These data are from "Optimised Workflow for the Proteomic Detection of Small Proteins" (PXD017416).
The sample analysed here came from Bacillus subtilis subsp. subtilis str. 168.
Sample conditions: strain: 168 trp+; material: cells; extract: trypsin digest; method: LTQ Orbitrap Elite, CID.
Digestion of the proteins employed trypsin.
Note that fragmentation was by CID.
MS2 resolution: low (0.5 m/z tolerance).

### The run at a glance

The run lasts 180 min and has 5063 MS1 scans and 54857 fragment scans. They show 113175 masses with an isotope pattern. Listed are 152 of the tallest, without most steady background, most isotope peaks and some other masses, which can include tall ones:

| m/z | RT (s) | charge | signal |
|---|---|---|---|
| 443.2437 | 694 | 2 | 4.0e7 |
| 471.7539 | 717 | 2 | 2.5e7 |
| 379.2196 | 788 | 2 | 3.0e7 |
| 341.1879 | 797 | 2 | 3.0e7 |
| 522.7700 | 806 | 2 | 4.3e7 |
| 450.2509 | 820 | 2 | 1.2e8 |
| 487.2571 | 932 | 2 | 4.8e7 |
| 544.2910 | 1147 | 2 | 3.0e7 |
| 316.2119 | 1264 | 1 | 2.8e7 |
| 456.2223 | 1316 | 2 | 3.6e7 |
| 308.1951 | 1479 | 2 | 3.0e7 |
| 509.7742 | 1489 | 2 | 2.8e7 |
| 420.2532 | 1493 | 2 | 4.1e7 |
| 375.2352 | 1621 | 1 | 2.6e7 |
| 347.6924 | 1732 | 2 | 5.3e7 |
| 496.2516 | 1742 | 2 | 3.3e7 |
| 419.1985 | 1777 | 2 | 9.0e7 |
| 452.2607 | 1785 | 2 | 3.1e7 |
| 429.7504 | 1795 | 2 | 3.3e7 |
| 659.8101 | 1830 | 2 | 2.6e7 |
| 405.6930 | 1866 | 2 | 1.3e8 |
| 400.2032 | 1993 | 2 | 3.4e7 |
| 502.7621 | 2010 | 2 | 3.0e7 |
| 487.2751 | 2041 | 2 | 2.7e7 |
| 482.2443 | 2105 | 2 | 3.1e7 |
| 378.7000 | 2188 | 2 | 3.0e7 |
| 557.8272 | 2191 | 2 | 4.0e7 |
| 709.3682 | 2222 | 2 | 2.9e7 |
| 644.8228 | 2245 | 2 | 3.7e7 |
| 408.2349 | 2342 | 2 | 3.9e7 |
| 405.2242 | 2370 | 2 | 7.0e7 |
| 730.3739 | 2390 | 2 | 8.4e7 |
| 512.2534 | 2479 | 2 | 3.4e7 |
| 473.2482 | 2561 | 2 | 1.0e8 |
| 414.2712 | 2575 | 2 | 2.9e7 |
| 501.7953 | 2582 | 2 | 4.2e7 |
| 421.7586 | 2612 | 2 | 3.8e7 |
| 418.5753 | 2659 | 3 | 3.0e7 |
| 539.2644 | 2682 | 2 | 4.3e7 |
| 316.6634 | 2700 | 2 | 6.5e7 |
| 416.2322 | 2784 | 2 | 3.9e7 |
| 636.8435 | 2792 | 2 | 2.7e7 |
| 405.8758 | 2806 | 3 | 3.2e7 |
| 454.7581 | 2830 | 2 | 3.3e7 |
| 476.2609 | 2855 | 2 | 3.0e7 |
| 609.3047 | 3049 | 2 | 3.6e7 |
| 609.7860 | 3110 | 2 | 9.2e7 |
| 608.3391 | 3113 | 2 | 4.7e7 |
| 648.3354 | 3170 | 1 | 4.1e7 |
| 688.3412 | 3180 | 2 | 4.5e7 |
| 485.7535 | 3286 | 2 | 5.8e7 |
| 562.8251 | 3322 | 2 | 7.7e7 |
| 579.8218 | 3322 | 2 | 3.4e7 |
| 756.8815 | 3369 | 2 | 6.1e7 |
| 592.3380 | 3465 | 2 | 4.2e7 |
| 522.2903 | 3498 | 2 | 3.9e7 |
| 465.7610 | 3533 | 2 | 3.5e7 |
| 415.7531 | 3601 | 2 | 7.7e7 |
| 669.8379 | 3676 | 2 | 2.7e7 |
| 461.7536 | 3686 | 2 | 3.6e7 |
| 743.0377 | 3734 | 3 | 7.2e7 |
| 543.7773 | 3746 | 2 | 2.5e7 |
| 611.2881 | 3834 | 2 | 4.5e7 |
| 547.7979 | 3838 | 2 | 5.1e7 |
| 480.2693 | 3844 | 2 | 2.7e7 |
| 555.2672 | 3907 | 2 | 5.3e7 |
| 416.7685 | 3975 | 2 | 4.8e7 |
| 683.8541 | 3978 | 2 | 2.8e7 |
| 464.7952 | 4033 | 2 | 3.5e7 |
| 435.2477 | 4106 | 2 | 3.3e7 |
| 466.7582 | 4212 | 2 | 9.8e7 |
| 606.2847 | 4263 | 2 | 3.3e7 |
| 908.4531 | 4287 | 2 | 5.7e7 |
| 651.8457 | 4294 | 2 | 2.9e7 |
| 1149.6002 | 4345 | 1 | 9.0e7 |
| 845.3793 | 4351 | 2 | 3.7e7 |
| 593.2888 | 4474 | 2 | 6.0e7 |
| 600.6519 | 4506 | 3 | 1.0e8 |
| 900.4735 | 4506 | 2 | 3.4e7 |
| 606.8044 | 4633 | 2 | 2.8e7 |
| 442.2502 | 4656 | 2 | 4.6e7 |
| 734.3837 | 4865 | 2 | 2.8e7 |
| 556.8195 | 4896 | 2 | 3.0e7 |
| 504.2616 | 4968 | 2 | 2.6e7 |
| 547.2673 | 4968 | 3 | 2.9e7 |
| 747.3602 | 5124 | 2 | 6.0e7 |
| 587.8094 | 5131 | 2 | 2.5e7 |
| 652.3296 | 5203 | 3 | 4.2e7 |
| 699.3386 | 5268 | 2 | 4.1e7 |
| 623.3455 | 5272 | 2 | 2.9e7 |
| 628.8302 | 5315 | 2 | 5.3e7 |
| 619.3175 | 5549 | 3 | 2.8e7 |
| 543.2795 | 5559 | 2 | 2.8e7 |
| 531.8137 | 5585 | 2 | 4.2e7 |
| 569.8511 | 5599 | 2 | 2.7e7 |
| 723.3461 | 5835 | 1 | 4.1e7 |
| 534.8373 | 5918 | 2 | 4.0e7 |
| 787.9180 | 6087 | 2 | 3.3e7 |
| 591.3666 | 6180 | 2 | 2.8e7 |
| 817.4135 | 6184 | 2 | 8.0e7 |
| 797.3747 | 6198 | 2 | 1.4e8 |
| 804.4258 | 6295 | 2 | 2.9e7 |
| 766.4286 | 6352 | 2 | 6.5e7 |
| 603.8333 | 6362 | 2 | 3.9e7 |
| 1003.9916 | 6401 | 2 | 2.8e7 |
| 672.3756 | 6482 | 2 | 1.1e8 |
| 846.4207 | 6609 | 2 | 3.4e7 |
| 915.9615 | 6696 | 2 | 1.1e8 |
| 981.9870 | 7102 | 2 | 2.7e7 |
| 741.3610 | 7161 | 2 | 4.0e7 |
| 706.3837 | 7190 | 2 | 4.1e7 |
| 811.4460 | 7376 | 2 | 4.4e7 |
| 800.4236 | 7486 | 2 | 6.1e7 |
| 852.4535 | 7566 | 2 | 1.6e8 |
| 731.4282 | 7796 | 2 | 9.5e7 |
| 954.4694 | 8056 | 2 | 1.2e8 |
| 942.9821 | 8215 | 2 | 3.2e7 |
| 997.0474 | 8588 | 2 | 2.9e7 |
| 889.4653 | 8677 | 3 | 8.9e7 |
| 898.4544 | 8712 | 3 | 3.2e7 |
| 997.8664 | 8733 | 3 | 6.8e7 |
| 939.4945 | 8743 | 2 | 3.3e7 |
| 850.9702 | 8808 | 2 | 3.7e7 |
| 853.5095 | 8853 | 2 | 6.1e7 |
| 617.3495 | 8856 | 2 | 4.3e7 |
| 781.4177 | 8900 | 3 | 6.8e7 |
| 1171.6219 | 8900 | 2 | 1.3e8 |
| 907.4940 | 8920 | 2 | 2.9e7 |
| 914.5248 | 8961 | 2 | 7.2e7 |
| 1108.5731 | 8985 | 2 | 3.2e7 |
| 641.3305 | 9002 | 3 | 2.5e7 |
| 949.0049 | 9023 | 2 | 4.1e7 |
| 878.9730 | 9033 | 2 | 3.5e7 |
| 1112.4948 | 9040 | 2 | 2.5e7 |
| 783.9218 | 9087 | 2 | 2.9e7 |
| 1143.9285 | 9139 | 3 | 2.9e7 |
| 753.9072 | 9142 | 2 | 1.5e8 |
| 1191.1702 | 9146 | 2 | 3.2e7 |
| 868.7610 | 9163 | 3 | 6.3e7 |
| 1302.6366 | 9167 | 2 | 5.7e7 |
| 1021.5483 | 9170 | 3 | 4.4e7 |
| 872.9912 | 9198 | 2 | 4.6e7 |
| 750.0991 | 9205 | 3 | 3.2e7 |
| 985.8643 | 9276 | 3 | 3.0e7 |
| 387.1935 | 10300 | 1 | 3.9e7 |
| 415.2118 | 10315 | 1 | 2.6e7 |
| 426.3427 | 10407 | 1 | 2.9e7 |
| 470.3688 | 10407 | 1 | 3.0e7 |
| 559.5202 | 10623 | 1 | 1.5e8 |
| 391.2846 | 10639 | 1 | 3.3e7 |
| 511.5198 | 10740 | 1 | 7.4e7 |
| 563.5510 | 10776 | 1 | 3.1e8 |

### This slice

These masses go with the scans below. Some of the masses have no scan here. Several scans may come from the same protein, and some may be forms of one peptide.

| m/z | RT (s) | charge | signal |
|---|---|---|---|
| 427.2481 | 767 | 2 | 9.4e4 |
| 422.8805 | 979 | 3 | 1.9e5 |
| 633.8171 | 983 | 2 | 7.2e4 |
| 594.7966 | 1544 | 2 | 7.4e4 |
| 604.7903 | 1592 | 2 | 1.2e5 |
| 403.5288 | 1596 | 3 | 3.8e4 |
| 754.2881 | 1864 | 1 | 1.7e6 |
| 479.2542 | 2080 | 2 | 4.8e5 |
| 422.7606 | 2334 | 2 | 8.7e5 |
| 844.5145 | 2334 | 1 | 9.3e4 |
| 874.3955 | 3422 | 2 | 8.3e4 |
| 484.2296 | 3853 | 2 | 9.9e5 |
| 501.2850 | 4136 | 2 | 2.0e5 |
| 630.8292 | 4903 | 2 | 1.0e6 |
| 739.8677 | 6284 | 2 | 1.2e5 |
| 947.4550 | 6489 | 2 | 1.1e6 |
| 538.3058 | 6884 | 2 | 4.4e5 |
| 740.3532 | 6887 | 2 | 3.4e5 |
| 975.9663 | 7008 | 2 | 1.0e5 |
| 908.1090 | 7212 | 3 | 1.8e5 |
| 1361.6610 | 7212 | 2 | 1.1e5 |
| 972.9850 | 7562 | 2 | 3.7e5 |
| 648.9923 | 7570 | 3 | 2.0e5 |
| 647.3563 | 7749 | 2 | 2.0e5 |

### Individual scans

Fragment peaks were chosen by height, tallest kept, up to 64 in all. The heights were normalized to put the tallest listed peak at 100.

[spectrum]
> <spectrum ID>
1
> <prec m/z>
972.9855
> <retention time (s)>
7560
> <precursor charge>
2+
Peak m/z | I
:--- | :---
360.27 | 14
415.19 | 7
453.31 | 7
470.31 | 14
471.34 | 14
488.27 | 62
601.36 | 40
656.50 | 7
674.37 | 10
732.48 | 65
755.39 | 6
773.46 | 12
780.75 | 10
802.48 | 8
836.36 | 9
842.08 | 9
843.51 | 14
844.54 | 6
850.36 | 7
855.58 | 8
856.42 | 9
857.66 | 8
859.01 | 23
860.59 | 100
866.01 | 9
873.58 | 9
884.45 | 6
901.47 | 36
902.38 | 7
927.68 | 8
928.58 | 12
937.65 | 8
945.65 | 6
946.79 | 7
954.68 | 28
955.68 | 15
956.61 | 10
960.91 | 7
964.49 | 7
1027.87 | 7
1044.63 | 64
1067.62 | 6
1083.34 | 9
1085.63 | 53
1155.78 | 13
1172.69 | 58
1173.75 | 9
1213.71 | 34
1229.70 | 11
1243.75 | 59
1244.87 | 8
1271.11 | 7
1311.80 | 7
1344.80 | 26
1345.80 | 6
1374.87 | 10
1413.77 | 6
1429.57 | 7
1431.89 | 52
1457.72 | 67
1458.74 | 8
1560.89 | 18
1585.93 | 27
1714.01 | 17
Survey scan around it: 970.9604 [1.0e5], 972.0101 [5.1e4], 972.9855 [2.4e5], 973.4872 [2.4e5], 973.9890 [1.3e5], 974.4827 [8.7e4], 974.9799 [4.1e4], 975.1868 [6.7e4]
Peak labels:
- y_3, 360.27
- y_4, 488.27
- y_5, 601.36
- y_6, 732.48
- y_7, 860.59
- y_9, 1044.63
- y_10, 1172.69
- y_11, 1243.75
- y_12, 1374.87
- y_13, 1431.89
- y_14, 1560.89
- y_16 2+, 859.01
- b_8, 773.46
- b_9, 901.47
- b_11, 1085.63
- b_12, 1213.71
- b_13, 1344.80
- b_14, 1457.72
- b_15, 1585.93
- b_16, 1714.01
- y_4-H2O, 470.31
- y_7-NH3, 843.51
- y_10-NH3, 1155.78
- y_13-H2O, 1413.77
- b_8-H2O, 755.39
- b_9-NH3, 884.45
- b_10-H2O, 954.68
- b_11-H2O, 1067.62
- a_7, 674.37
- y_7-NH3 iso1, 844.54
- b_9 iso1, 902.38
- b_10-H2O iso1, 955.68
- y_10 iso1, 1173.75
- y_11 iso1, 1244.87
- b_13 iso1, 1345.80
- b_14 iso1, 1458.74
Match: VEGVEGMAQALQMIQQGR
Confidence: 0.99
From: L-cystine-binding protein TcyA (tcyA, P42199)

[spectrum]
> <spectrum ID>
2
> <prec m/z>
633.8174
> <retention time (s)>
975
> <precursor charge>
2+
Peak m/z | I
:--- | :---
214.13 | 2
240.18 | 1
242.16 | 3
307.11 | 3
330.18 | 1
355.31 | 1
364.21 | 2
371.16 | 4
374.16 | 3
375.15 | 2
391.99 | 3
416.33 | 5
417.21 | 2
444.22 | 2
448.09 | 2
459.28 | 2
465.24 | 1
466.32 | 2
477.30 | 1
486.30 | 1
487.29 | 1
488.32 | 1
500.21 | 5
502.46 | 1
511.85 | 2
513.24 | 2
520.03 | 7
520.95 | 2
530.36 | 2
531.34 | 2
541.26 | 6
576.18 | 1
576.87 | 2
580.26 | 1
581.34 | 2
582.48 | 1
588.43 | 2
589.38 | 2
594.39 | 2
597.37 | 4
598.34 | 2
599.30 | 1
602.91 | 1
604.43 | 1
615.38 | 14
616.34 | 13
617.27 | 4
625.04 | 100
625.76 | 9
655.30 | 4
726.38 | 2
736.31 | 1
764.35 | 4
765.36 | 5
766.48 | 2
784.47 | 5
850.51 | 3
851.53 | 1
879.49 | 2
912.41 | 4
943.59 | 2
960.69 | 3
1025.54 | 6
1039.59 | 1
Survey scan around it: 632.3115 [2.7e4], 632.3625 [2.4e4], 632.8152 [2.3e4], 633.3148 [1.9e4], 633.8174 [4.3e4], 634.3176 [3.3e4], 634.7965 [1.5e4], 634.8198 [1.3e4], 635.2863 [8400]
Peak labels:
- y_2, 307.11
- y_4, 541.26
- y_5, 655.30
- y_6, 784.47
- y_7, 912.41
- y_8, 1025.54
- b_2, 242.16
- precursor-H2O 2+, 625.04
- precursor-NH3 2+, 625.76
Match: QILQENPHC(cam)K
Confidence: 0.99
From: Transcriptional regulatory protein ComA (comA, P14204)

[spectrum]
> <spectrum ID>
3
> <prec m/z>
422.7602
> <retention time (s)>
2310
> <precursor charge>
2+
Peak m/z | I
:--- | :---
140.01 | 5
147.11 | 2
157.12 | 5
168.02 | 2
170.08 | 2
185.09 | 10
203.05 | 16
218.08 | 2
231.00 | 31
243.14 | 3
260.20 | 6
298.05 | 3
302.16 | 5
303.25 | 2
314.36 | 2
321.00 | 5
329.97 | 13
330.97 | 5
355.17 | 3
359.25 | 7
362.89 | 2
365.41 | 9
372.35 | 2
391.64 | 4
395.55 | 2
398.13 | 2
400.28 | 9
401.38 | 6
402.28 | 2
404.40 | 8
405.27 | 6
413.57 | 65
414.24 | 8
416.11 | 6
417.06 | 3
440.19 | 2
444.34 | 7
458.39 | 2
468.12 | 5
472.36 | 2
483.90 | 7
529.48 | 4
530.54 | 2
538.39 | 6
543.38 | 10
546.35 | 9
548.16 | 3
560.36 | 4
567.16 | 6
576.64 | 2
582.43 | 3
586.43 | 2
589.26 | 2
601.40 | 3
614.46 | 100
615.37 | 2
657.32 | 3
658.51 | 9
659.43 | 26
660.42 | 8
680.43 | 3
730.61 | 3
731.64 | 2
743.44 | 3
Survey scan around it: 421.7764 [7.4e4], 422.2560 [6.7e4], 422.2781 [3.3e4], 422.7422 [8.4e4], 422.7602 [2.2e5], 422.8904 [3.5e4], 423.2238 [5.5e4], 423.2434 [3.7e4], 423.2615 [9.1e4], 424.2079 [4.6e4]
Peak labels:
- y_1, 147.11
- y_2, 218.08
- y_4, 444.34
- y_5, 543.38
- y_6, 614.46
- y_7, 743.44
- b_2, 231.00
- b_3, 302.16
- b_7-H2O, 680.43
- a_2, 203.05
- precursor-H2O 2+, 413.57
- y_6 iso1, 615.37
Match: TEAVLIAK
Confidence: 0.99
From: Transcriptional regulatory protein ComA (comA, P14204)

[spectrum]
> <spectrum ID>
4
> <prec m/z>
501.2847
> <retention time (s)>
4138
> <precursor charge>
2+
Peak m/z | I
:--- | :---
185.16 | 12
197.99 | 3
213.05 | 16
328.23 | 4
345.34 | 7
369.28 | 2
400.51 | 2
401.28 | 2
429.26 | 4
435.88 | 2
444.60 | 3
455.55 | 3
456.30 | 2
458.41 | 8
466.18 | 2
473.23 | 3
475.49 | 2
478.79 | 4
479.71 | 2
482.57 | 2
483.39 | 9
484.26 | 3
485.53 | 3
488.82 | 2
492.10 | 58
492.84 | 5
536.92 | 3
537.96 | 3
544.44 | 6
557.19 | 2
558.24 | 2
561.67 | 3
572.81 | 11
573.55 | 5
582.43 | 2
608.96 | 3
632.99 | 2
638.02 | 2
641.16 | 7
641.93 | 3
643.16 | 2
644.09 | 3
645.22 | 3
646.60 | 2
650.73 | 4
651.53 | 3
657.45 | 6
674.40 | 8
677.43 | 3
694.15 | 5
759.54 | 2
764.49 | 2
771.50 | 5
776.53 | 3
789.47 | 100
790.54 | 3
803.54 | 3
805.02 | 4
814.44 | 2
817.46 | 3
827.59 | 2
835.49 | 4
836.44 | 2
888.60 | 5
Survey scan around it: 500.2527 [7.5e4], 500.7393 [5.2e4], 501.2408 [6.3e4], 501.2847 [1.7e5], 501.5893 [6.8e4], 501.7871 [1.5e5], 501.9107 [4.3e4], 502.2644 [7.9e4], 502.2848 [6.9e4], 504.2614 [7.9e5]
Peak labels:
- y_3, 345.34
- y_4, 458.41
- y_5, 573.55
- y_6, 674.40
- y_7, 789.47
- y_8, 888.60
- b_2, 213.05
- b_4, 429.26
- b_5, 544.44
- b_8, 827.59
- y_7-H2O, 771.50
- a_2, 185.16
- precursor-H2O 2+, 492.10
- y_7 iso1, 790.54
Match: LVDTDIGLR
Confidence: 0.99
From: Septum site-determining protein MinD (minD, Q01464)

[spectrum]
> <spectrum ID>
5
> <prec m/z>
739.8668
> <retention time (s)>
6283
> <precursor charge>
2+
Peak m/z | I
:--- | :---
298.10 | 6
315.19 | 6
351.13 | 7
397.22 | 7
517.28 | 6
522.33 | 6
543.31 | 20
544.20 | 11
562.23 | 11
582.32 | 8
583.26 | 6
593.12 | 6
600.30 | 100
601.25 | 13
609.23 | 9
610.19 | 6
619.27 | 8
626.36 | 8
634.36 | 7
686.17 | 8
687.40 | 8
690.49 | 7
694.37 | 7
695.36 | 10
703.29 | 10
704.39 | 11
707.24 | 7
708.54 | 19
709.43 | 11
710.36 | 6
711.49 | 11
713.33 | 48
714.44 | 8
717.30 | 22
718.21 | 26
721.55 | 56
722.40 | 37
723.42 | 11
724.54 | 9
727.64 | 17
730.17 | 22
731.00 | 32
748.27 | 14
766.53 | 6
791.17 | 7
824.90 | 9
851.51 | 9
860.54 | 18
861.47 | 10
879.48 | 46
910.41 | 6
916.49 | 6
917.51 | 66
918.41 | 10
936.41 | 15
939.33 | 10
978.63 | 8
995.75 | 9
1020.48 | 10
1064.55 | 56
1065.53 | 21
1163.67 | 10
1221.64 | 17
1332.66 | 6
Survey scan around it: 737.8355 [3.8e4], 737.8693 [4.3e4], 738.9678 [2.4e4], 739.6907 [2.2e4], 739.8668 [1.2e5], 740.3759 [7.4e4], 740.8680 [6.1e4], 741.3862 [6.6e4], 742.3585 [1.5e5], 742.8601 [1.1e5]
Peak labels:
- y_6, 543.31
- y_7, 600.30
- y_8, 713.33
- y_9, 860.54
- y_10, 917.51
- y_11, 1064.55
- y_12, 1163.67
- b_5, 562.23
- b_6, 619.27
- b_7, 766.53
- b_8, 879.48
- b_9, 936.41
- y_4-NH3, 315.19
- y_8-H2O, 695.36
- b_3-H2O, 298.10
- b_4-H2O, 397.22
- b_7-H2O, 748.27
- y_12 2+ or y_7-H2O, 582.32
- precursor-H2O 2+, 731.00
- y_8 iso1, 714.44
- y_9 iso1, 861.47
- y_11 iso1, 1065.53
Match: EGEVFGFLGPNGAGK
Confidence: 0.99
From: Uncharacterized ABC transporter ATP-binding protein YhcH (yhcH, P54592)

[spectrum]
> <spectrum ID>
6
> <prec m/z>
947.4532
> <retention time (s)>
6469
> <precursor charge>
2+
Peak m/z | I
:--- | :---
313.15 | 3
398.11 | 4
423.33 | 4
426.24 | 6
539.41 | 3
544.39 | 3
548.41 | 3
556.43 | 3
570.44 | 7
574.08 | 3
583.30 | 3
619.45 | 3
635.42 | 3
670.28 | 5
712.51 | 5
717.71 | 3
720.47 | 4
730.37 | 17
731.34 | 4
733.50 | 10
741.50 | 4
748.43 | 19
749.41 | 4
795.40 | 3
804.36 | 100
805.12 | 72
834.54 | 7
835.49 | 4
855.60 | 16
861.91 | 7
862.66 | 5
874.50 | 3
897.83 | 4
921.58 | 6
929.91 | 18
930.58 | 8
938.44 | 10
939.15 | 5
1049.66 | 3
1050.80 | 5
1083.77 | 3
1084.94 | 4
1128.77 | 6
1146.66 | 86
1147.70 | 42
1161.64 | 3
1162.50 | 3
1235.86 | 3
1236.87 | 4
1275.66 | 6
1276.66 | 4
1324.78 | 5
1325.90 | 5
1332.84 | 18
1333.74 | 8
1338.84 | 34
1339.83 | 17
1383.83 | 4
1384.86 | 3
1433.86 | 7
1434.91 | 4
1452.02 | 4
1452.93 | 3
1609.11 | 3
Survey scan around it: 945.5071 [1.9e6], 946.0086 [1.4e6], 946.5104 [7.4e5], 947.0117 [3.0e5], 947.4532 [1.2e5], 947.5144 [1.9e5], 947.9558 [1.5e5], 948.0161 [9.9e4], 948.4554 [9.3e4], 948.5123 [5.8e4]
Peak labels:
- y_3, 423.33
- y_4, 570.44
- y_5, 733.50
- y_6, 834.54
- y_7, 921.58
- y_8, 1049.66
- y_9, 1146.66
- y_9 2+, 574.08
- y_10, 1275.66
- y_11, 1332.84
- y_12, 1433.86
- y_14 2+, 855.60
- b_6, 619.45
- b_7, 748.43
- b_11, 1161.64
- b_12, 1324.78
- b_5-H2O, 544.39
- b_7-H2O, 730.37
- a_7, 720.47
- precursor-H2O 2+, 938.44
- b_7-H2O iso1, 731.34
- b_7 iso1, 749.41
- y_6 iso1, 835.49
- y_9 iso1, 1147.70
- b_11 iso1, 1162.50
- y_10 iso1, 1276.66
- b_12 iso1, 1325.90
- y_11 iso1, 1333.74
- y_12 iso1, 1434.91
Match: IAFETGEPQSTYFTFR
Confidence: 0.99
From: L-cystine-binding protein TcyA (tcyA, P42199)

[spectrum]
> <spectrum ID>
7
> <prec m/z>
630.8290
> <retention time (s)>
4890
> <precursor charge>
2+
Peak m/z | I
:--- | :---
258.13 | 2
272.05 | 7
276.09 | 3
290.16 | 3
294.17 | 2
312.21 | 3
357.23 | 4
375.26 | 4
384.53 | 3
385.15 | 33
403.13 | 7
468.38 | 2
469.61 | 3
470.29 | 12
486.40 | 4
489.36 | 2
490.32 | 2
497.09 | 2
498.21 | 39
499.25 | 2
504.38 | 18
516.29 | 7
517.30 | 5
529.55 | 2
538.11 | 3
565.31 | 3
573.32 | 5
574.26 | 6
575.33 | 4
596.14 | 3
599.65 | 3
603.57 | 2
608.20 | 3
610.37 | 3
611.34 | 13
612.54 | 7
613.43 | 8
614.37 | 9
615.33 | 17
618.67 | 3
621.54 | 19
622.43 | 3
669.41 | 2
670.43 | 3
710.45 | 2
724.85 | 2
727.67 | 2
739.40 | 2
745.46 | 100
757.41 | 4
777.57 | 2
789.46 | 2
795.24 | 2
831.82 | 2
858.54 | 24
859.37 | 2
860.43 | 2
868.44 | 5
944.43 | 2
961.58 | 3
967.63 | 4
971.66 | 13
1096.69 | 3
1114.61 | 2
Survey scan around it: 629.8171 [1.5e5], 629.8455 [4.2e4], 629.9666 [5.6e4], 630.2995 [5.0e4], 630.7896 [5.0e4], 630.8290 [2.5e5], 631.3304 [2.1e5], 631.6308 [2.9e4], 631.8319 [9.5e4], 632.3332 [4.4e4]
Peak labels:
- y_2, 276.09
- y_4, 504.38
- y_6, 745.46
- y_7, 858.54
- y_8, 971.66
- b_2, 290.16
- b_3, 403.13
- b_4, 516.29
- b_6, 757.41
- y_3-H2O, 357.23
- y_5-H2O, 614.37
- y_5-NH3, 615.33
- b_2-H2O, 272.05
- b_3-H2O, 385.15
- b_4-H2O, 498.21
- b_5-H2O, 611.34
- b_6-H2O, 739.40
- b_7-H2O, 868.44
- b_8-H2O, 967.63
- precursor-H2O 2+, 621.54
- b_4-H2O iso1, 499.25
- y_7 iso1, 859.37
Match: EC(cam)LILQEVEK
Confidence: 0.99
From: Transcriptional regulatory protein ComA (comA, P14204)

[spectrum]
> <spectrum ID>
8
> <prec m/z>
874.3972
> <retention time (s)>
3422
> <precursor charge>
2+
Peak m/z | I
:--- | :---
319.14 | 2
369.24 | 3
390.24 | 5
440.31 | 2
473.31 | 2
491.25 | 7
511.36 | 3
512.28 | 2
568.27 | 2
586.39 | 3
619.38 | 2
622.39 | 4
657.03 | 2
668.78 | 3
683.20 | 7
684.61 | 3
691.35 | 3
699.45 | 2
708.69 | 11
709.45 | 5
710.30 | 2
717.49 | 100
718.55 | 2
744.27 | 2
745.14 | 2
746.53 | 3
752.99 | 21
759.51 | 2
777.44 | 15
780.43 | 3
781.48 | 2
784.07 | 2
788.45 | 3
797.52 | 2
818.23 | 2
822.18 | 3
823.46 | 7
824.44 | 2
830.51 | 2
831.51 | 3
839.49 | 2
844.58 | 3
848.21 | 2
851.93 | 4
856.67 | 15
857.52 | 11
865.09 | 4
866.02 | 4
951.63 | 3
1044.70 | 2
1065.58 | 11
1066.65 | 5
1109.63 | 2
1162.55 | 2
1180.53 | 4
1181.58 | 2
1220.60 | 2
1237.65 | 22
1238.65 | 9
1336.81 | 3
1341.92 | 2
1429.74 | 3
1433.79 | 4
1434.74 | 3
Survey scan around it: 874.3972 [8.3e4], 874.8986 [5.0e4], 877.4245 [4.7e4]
Peak labels: nothing assigned
Match: none found

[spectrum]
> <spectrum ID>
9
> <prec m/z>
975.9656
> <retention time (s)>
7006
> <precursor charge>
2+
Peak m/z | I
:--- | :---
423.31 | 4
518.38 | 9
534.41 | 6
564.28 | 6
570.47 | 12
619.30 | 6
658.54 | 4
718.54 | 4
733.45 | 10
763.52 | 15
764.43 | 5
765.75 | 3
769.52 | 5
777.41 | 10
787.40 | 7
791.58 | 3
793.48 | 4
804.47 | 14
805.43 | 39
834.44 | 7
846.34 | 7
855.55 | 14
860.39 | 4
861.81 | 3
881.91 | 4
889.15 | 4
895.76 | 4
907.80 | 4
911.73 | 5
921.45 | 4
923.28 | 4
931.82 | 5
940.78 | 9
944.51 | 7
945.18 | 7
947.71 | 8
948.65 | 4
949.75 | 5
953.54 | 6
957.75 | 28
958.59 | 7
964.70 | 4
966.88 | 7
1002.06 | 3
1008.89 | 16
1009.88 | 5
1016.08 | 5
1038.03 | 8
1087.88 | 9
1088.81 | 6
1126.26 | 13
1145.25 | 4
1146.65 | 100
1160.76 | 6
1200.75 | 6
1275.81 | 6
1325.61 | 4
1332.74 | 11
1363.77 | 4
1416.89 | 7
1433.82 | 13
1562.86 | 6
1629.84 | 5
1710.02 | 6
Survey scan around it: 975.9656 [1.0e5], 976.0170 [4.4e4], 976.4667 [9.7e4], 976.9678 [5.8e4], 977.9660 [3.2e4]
Against scan 6, the neutral mass is about 57.02 Da heavier. Shared peaks include scan 6's y_5, y_6, y_7, y_9, y_10, y_11, y_12 and y_14 2+. Shifted by that mass: scan 6's b_7 to 805.43.
Peak labels:
- y_3, 423.31
- y_4, 570.47
- y_5, 733.45
- y_6, 834.44
- y_7, 921.45
- y_9, 1146.65
- y_10, 1275.81
- y_11, 1332.74
- y_12, 1433.82
- y_13, 1562.86
- y_14, 1710.02
- y_14 2+, 855.55
- b_4, 518.38
- b_5, 619.30
- b_7, 805.43
- b_14, 1629.84
- b_7-H2O, 787.40
- b_11-H2O, 1200.75
- b_12-H2O, 1363.77
- a_7, 777.41
Match: (cam)-IAFETGEPQSTYFTFR
Confidence: 0.70
From: L-cystine-binding protein TcyA (tcyA, P42199), if the peptide is right

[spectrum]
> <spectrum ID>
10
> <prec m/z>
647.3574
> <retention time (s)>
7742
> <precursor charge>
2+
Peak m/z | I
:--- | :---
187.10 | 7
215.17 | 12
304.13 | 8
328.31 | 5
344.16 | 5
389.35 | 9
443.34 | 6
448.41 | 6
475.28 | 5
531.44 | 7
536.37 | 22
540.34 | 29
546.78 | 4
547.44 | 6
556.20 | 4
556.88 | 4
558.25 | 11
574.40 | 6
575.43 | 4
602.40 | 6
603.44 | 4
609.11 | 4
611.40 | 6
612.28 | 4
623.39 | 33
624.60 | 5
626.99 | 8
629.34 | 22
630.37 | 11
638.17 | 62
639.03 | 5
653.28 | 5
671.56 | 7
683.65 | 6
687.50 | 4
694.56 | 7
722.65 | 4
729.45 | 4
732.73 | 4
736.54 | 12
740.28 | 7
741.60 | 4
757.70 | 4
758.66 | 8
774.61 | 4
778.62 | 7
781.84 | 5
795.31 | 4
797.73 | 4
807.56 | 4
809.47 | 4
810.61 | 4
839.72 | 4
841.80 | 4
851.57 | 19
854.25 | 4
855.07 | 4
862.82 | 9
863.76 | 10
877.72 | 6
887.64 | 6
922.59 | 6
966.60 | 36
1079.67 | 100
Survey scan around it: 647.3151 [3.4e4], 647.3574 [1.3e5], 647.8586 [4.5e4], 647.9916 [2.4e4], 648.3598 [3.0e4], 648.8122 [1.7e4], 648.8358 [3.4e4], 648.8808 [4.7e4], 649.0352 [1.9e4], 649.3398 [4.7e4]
Peak labels:
- y_3, 389.35
- y_4, 536.37
- y_5, 623.39
- y_6, 736.54
- y_7, 851.57
- y_8, 966.60
- y_9, 1079.67
- b_2, 215.17
- b_3, 328.31
- b_4, 443.34
- b_5, 558.25
- b_6, 671.56
- b_8-H2O, 887.64
- b_5-H2O or y_9 2+, 540.34
- precursor-H2O 2+, 638.17
Match: TIIDDLSFTIR
Confidence: 0.99
From: Uncharacterized ABC transporter ATP-binding protein YhcH (yhcH, P54592)

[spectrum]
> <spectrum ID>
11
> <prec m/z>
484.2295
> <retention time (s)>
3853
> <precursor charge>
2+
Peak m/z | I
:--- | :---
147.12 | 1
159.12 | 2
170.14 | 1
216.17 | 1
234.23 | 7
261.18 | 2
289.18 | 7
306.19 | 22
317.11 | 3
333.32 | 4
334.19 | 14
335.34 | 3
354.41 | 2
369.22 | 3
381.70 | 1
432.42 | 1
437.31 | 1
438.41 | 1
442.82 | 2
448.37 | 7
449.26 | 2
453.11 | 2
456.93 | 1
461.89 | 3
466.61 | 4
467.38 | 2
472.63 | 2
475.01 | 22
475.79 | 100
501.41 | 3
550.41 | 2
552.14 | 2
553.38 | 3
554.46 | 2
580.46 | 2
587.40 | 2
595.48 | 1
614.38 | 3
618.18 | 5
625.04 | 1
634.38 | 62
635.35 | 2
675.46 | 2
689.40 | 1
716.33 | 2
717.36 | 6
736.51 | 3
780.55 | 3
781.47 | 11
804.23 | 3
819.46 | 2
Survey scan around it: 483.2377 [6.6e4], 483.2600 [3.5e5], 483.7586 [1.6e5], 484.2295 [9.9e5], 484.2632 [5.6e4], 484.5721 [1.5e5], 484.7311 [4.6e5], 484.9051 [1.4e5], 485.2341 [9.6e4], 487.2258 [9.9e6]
Peak labels:
- y_2, 234.23
- y_3, 333.32
- y_4, 448.37
- y_5 2+, 289.18
- y_6, 634.38
- y_7, 781.47
- b_2, 334.19
- b_5, 635.35
- a_2, 306.19
- precursor-H2O 2+, 475.01
- y_4 iso1, 449.26
Match: WFGEDVSK
Confidence: 0.99
From: L-cystine-binding protein TcyA (tcyA, P42199)

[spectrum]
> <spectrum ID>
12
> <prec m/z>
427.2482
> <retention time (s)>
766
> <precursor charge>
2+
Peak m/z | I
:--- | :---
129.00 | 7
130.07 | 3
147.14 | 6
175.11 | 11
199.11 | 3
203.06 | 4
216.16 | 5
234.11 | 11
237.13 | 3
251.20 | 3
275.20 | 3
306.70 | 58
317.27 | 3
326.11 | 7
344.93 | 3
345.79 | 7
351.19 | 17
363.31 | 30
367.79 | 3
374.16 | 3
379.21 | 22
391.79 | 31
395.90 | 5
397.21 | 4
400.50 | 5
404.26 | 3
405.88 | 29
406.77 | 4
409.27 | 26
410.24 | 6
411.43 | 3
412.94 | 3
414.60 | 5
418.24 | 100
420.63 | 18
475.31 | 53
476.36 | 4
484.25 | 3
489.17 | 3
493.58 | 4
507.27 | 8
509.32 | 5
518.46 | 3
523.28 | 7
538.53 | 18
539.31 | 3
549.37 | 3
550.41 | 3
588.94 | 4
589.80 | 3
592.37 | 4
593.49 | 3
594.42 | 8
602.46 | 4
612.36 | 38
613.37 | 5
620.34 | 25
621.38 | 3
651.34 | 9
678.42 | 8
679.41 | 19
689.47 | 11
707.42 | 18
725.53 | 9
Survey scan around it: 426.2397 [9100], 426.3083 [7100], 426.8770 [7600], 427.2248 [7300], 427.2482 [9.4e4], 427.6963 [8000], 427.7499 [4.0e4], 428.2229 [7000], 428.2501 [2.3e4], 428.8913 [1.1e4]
Peak labels:
- y_1, 147.14
- y_2, 234.11
- y_5, 475.31
- y_6, 612.36
- y_6 2+, 306.70
- y_7, 725.53
- y_7 2+, 363.31
- y_8 2+, 391.79
- b_2, 129.00
- b_4, 379.21
- b_6, 507.27
- b_7, 620.34
- b_8, 707.42
- y_2-H2O, 216.16
- y_6-H2O, 594.42
- b_6-H2O, 489.17
- b_8-H2O, 689.47
- a_4, 351.19
- a_7, 592.37
- a_8, 679.41
- y_5 iso1, 476.36
- y_6 iso1, 613.37
- b_7 iso1, 621.38
Match: AGLHGAISK
Confidence: 0.99
From: Transcriptional regulatory protein ComA (comA, P14204)

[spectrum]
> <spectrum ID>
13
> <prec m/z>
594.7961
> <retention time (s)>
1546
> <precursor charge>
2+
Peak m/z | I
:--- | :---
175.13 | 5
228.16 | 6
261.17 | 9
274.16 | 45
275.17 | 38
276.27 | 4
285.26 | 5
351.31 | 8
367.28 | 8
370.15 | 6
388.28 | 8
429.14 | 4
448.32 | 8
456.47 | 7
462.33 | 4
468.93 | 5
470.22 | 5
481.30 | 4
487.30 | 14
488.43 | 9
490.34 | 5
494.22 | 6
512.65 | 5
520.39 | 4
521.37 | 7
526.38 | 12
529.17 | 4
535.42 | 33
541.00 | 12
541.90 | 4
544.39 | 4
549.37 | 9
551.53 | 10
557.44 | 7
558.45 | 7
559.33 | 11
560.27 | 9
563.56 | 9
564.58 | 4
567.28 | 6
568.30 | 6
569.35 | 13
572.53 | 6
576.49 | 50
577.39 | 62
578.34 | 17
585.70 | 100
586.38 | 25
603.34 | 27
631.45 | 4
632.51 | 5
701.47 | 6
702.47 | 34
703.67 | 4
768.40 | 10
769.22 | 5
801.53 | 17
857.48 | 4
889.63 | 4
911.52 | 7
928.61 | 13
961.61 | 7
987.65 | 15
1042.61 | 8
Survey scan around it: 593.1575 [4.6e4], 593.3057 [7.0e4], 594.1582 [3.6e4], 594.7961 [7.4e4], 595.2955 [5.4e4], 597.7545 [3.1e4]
Peak labels:
- y_2, 261.17
- y_5, 603.34
- y_6, 702.47
- y_7, 801.53
- y_9, 987.65
- b_4, 388.28
- b_5, 487.30
- b_7, 701.47
- b_9, 928.61
- b_10, 1042.61
- b_4-H2O, 370.15
- b_9-NH3, 911.52
- precursor-H2O 2+, 585.70
- y_6 iso1, 703.67
Match: (cam)-GSGEVVDQVNK
Confidence: 0.60
From: L-cystine-binding protein TcyA (tcyA, P42199), if the peptide is right

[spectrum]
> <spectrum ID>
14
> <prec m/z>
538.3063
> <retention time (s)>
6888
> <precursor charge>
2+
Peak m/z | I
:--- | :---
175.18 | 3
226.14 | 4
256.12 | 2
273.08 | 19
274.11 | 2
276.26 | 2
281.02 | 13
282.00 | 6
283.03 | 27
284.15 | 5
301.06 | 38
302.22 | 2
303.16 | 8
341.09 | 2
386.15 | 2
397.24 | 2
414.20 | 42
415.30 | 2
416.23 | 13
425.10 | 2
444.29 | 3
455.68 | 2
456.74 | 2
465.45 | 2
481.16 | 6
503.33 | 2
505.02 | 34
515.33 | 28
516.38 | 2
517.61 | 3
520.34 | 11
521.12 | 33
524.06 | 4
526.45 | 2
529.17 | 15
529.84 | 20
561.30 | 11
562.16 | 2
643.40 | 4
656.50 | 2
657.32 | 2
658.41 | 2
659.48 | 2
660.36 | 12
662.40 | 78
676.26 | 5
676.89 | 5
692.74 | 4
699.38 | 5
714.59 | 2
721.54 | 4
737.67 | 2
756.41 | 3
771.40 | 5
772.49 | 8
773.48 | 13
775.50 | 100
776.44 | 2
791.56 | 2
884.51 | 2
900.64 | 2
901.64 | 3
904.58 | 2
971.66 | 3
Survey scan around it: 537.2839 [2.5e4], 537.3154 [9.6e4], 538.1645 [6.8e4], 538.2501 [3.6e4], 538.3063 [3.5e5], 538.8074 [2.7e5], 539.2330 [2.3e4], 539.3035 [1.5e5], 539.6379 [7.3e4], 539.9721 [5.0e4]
Peak labels:
- y_1, 175.18
- y_2, 303.16
- y_3, 416.23
- y_4, 515.33
- y_5, 662.40
- y_6, 775.50
- b_2, 301.06
- b_3, 414.20
- b_4, 561.30
- b_5, 660.36
- b_6, 773.48
- b_7, 901.64
- b_2-H2O, 283.03
- b_5-NH3, 643.40
- b_6-NH3, 756.41
- b_7-NH3, 884.51
- a_2, 273.08
- precursor-H2O 2+, 529.17
- b_3 iso1, 415.30
- y_4 iso1, 516.38
- b_4 iso1, 562.16
- y_6 iso1, 776.44
Match: NWLFVLQR
Confidence: 0.99
From: Succinate dehydrogenase cytochrome b558 subunit (sdhC, P08064)

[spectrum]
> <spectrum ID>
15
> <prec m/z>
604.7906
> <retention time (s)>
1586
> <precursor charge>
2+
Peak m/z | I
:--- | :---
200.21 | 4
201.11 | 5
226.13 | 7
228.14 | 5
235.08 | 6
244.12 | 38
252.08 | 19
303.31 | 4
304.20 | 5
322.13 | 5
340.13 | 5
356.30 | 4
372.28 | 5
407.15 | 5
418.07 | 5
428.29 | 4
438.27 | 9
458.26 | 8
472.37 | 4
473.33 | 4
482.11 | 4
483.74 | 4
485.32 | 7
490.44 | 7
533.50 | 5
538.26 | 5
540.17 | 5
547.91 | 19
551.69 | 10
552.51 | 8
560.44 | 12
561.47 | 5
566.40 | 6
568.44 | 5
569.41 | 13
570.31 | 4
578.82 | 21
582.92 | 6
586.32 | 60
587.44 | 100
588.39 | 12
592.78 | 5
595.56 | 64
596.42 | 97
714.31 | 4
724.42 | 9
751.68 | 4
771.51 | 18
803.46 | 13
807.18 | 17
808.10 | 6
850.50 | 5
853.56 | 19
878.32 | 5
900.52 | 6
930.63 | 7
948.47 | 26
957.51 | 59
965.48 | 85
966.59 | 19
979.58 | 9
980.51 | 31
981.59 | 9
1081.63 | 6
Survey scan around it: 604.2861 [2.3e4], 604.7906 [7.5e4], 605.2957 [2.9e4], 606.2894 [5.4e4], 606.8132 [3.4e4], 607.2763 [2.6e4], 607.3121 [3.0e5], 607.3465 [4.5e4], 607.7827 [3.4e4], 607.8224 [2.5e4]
Peak labels:
- y_2, 244.12
- y_4, 490.44
- y_7, 771.51
- y_8, 900.52
- y_9, 957.51
- y_10 2+, 547.91
- b_2, 252.08
- b_4, 438.27
- b_8, 850.50
- b_9, 965.48
- y_2-H2O, 226.13
- y_4-H2O, 472.37
- b_2-NH3, 235.08
- b_9-NH3, 948.47
- precursor-H2O 2+, 595.56
- b_9 iso1, 966.59
Match: NHGEPIAMDPK
Confidence: 0.99
From: Septum site-determining protein MinD (minD, Q01464)

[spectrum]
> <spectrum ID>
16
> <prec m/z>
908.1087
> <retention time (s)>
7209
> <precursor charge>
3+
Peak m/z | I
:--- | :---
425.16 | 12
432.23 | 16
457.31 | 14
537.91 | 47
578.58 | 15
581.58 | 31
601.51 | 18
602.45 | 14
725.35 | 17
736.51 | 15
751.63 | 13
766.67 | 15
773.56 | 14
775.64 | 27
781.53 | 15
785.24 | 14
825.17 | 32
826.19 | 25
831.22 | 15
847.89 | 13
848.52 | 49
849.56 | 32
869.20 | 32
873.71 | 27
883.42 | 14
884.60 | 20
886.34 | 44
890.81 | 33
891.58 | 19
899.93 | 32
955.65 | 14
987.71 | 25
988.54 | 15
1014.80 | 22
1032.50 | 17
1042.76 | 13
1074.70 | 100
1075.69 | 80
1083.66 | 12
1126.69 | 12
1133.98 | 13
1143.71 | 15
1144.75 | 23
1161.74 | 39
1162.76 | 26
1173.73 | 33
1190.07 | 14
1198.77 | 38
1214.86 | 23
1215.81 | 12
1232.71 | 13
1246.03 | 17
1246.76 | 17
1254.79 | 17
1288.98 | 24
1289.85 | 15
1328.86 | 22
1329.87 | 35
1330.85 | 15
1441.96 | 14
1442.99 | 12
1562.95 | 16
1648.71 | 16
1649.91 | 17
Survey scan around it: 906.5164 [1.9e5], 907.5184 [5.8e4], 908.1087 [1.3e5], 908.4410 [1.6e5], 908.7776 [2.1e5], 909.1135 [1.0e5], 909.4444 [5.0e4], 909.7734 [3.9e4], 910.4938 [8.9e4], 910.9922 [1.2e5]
Peak labels:
- y_6, 751.63
- y_7, 848.52
- y_7 2+, 425.16
- y_10, 1161.74
- y_10 2+, 581.58
- y_13 2+, 775.64
- y_20 2+, 1133.98
- y_22 2+, 1254.79
- b_4, 457.31
- b_9, 987.71
- b_11, 1173.73
- b_14 2+, 781.53
- b_16 2+, 873.71
- b_23 2+, 1288.98
- y_10-H2O, 1143.71
- y_13-H2O 2+, 766.67
- y_9 2+ or b_10 2+, 537.91
- y_14 2+ or b_15 2+, 825.17
- y_9 or b_10, 1074.70
- y_7 iso1, 849.56
- b_9 iso1, 988.54
- y_10 iso1, 1162.76
Match: TILETDSNLSVDC(cam)LSPEPSEQFIK
Confidence: 0.90
From: Transcriptional regulatory protein ComA (comA, P14204)

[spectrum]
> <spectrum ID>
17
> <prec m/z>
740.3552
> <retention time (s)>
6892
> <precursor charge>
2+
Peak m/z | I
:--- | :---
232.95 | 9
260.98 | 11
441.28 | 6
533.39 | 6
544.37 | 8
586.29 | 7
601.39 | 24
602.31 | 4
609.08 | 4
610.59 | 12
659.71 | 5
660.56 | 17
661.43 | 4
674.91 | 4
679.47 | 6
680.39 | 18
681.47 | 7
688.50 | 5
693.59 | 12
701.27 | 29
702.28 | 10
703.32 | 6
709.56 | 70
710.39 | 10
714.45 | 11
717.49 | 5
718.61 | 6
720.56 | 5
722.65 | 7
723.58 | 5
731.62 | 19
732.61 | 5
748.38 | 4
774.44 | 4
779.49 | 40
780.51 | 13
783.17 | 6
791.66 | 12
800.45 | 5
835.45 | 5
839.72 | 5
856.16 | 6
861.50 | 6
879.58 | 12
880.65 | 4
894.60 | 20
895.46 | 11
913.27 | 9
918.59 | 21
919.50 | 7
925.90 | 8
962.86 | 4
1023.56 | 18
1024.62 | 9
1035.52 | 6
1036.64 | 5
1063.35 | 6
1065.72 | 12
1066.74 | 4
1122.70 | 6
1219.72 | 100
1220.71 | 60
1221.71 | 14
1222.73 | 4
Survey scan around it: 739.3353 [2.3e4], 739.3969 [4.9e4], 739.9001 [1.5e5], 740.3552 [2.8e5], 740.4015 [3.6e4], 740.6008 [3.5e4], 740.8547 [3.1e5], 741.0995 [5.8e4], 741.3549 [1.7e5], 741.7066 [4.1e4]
Peak labels:
- y_8, 714.45
- y_10, 918.59
- y_11, 1065.72
- y_11 2+, 533.39
- b_8, 879.58
- b_7-H2O, 748.38
- y_7 or b_6-H2O, 601.39
- precursor-H2O 2+, 731.62
- b_8 iso1, 880.65
- y_10 iso1, 919.50
- y_11 iso1, 1066.74
Match: EGEVFGFLGPN(deam)GAGK
Confidence: 0.60
From: Uncharacterized ABC transporter ATP-binding protein YhcH (yhcH, P54592), if the peptide is right

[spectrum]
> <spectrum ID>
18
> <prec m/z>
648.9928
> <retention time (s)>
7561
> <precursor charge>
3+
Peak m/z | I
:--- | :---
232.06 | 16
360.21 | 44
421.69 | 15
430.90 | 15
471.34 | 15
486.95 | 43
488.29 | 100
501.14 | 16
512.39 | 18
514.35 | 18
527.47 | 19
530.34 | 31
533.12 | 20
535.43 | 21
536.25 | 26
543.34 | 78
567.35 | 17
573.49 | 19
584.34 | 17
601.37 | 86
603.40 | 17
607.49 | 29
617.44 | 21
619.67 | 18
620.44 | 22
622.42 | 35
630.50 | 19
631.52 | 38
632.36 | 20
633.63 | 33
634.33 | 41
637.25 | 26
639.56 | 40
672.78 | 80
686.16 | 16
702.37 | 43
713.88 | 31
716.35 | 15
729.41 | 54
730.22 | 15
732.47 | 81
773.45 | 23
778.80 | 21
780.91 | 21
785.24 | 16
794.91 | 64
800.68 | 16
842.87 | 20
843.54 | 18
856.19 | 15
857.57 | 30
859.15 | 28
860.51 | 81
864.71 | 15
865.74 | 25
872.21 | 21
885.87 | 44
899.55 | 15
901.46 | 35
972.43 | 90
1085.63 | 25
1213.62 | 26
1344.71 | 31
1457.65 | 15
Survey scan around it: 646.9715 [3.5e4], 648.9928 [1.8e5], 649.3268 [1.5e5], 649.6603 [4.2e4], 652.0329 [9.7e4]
The same neutral mass as scan 1, in a different charge state and at about the same time. The peaks in common include scan 1's b_13, b_14, y_3, y_4, y_5, y_6, y_7 and y_16 2+.
Peak labels:
- y_2, 232.06
- y_3, 360.21
- y_4, 488.29
- y_5, 601.37
- y_6, 732.47
- y_7, 860.51
- y_7 2+, 430.90
- y_11 2+, 622.42
- y_13 2+, 716.35
- y_14 2+, 780.91
- y_16 2+, 859.15
- b_5, 514.35
- b_7, 702.37
- b_8, 773.45
- b_9, 901.46
- b_10, 972.43
- b_10 2+, 486.95
- b_11, 1085.63
- b_11 2+, 543.34
- b_12, 1213.62
- b_12 2+, 607.49
- b_13, 1344.71
- b_13 2+, 672.78
- b_14, 1457.65
- b_14 2+, 729.41
- b_16 2+, 857.57
- b_17 2+, 885.87
- y_4-NH3, 471.34
- y_5-NH3, 584.34
- y_7-NH3, 843.54
Match: VEGVEGMAQALQMIQQGR
Confidence: 0.99
From: L-cystine-binding protein TcyA (tcyA, P42199)

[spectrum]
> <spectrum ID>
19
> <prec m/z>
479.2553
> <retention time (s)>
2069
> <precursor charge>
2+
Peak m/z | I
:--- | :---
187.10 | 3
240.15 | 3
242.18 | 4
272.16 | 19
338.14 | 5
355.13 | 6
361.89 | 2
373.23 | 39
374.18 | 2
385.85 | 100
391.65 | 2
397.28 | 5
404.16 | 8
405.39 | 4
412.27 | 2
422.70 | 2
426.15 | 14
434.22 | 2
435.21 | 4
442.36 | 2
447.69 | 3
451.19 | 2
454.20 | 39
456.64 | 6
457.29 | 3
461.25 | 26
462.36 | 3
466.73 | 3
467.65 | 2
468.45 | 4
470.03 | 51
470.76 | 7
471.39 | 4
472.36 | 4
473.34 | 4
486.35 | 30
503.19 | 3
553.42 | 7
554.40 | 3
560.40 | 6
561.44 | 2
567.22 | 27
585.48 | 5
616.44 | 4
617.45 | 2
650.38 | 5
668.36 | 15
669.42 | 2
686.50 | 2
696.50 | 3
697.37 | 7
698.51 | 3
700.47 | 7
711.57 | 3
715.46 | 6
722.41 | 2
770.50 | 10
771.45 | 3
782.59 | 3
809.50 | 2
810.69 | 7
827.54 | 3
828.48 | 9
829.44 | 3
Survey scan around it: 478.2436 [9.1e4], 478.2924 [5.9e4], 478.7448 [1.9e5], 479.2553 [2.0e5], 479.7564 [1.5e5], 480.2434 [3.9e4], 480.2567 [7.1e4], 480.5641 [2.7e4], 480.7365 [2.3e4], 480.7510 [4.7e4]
Peak labels:
- y_2, 272.16
- y_3, 373.23
- y_4, 486.35
- y_6, 700.47
- y_7, 828.48
- b_4, 472.36
- b_2-H2O, 240.15
- b_3-H2O, 355.13
- b_4-H2O, 454.20
- b_5-H2O, 567.22
- b_6-H2O, 668.36
- precursor-H2O 2+, 470.03
- y_3 iso1, 374.18
- y_7 iso1, 829.44
Match: EQDVLTPR
Confidence: 0.99
From: Transcriptional regulatory protein ComA (comA, P14204)

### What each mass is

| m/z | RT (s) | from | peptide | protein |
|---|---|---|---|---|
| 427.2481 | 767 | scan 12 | AGLHGAISK | comA |
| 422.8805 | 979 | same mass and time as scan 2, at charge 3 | QILQENPHC(cam)K | comA |
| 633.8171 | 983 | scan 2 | QILQENPHC(cam)K | comA |
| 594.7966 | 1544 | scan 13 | (cam)-GSGEVVDQVNK (uncertain) | tcyA, if the peptide is right |
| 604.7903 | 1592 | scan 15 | NHGEPIAMDPK | minD |
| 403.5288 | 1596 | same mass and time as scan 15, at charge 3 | NHGEPIAMDPK | minD |
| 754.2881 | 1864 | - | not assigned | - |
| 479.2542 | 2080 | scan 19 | EQDVLTPR | comA |
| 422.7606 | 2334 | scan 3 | TEAVLIAK | comA |
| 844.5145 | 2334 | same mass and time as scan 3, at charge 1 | TEAVLIAK | comA |
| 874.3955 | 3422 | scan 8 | not assigned | - |
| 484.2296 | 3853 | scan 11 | WFGEDVSK | tcyA |
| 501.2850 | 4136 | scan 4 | LVDTDIGLR | minD |
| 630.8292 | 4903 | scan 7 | EC(cam)LILQEVEK | comA |
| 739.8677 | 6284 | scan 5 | EGEVFGFLGPNGAGK | yhcH |
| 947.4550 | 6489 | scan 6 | IAFETGEPQSTYFTFR | tcyA |
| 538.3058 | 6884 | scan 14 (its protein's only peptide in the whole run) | NWLFVLQR | sdhC (rests on one peptide) |
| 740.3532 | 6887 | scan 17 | EGEVFGFLGPN(deam)GAGK (uncertain) | yhcH, if the peptide is right |
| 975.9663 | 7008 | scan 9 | (cam)-IAFETGEPQSTYFTFR (uncertain) | tcyA, if the peptide is right |
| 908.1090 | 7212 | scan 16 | TILETDSNLSVDC(cam)LSPEPSEQFIK | comA |
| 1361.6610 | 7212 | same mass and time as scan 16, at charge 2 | TILETDSNLSVDC(cam)LSPEPSEQFIK | comA |
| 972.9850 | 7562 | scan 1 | VEGVEGMAQALQMIQQGR | tcyA |
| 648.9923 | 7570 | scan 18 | VEGVEGMAQALQMIQQGR | tcyA |
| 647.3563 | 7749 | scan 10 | TIIDDLSFTIR | yhcH |

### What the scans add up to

- Scans 1, 6, 11 and 18: 3 peptides of L-cystine-binding protein TcyA (tcyA, P42199). These scans cover residues 174-191, 216-231 and 261-268 of its 268 residues. Scans 9 and 13 may belong here too.
- Scans 2, 3, 7, 12, 16 and 19: 6 peptides of Transcriptional regulatory protein ComA (comA, P14204). These scans cover residues 19-42, 70-79, 98-106, 150-167 and 202-209 of its 214 residues.
- Scans 4 and 15: 2 peptides of Septum site-determining protein MinD (minD, Q01464). These scans cover residues 36-44 and 215-225 of its 268 residues.
- Scans 5 and 10: 2 peptides of Uncharacterized ABC transporter ATP-binding protein YhcH (yhcH, P54592). These scans cover residues 18-43 of its 305 residues. Scan 17 may belong here too.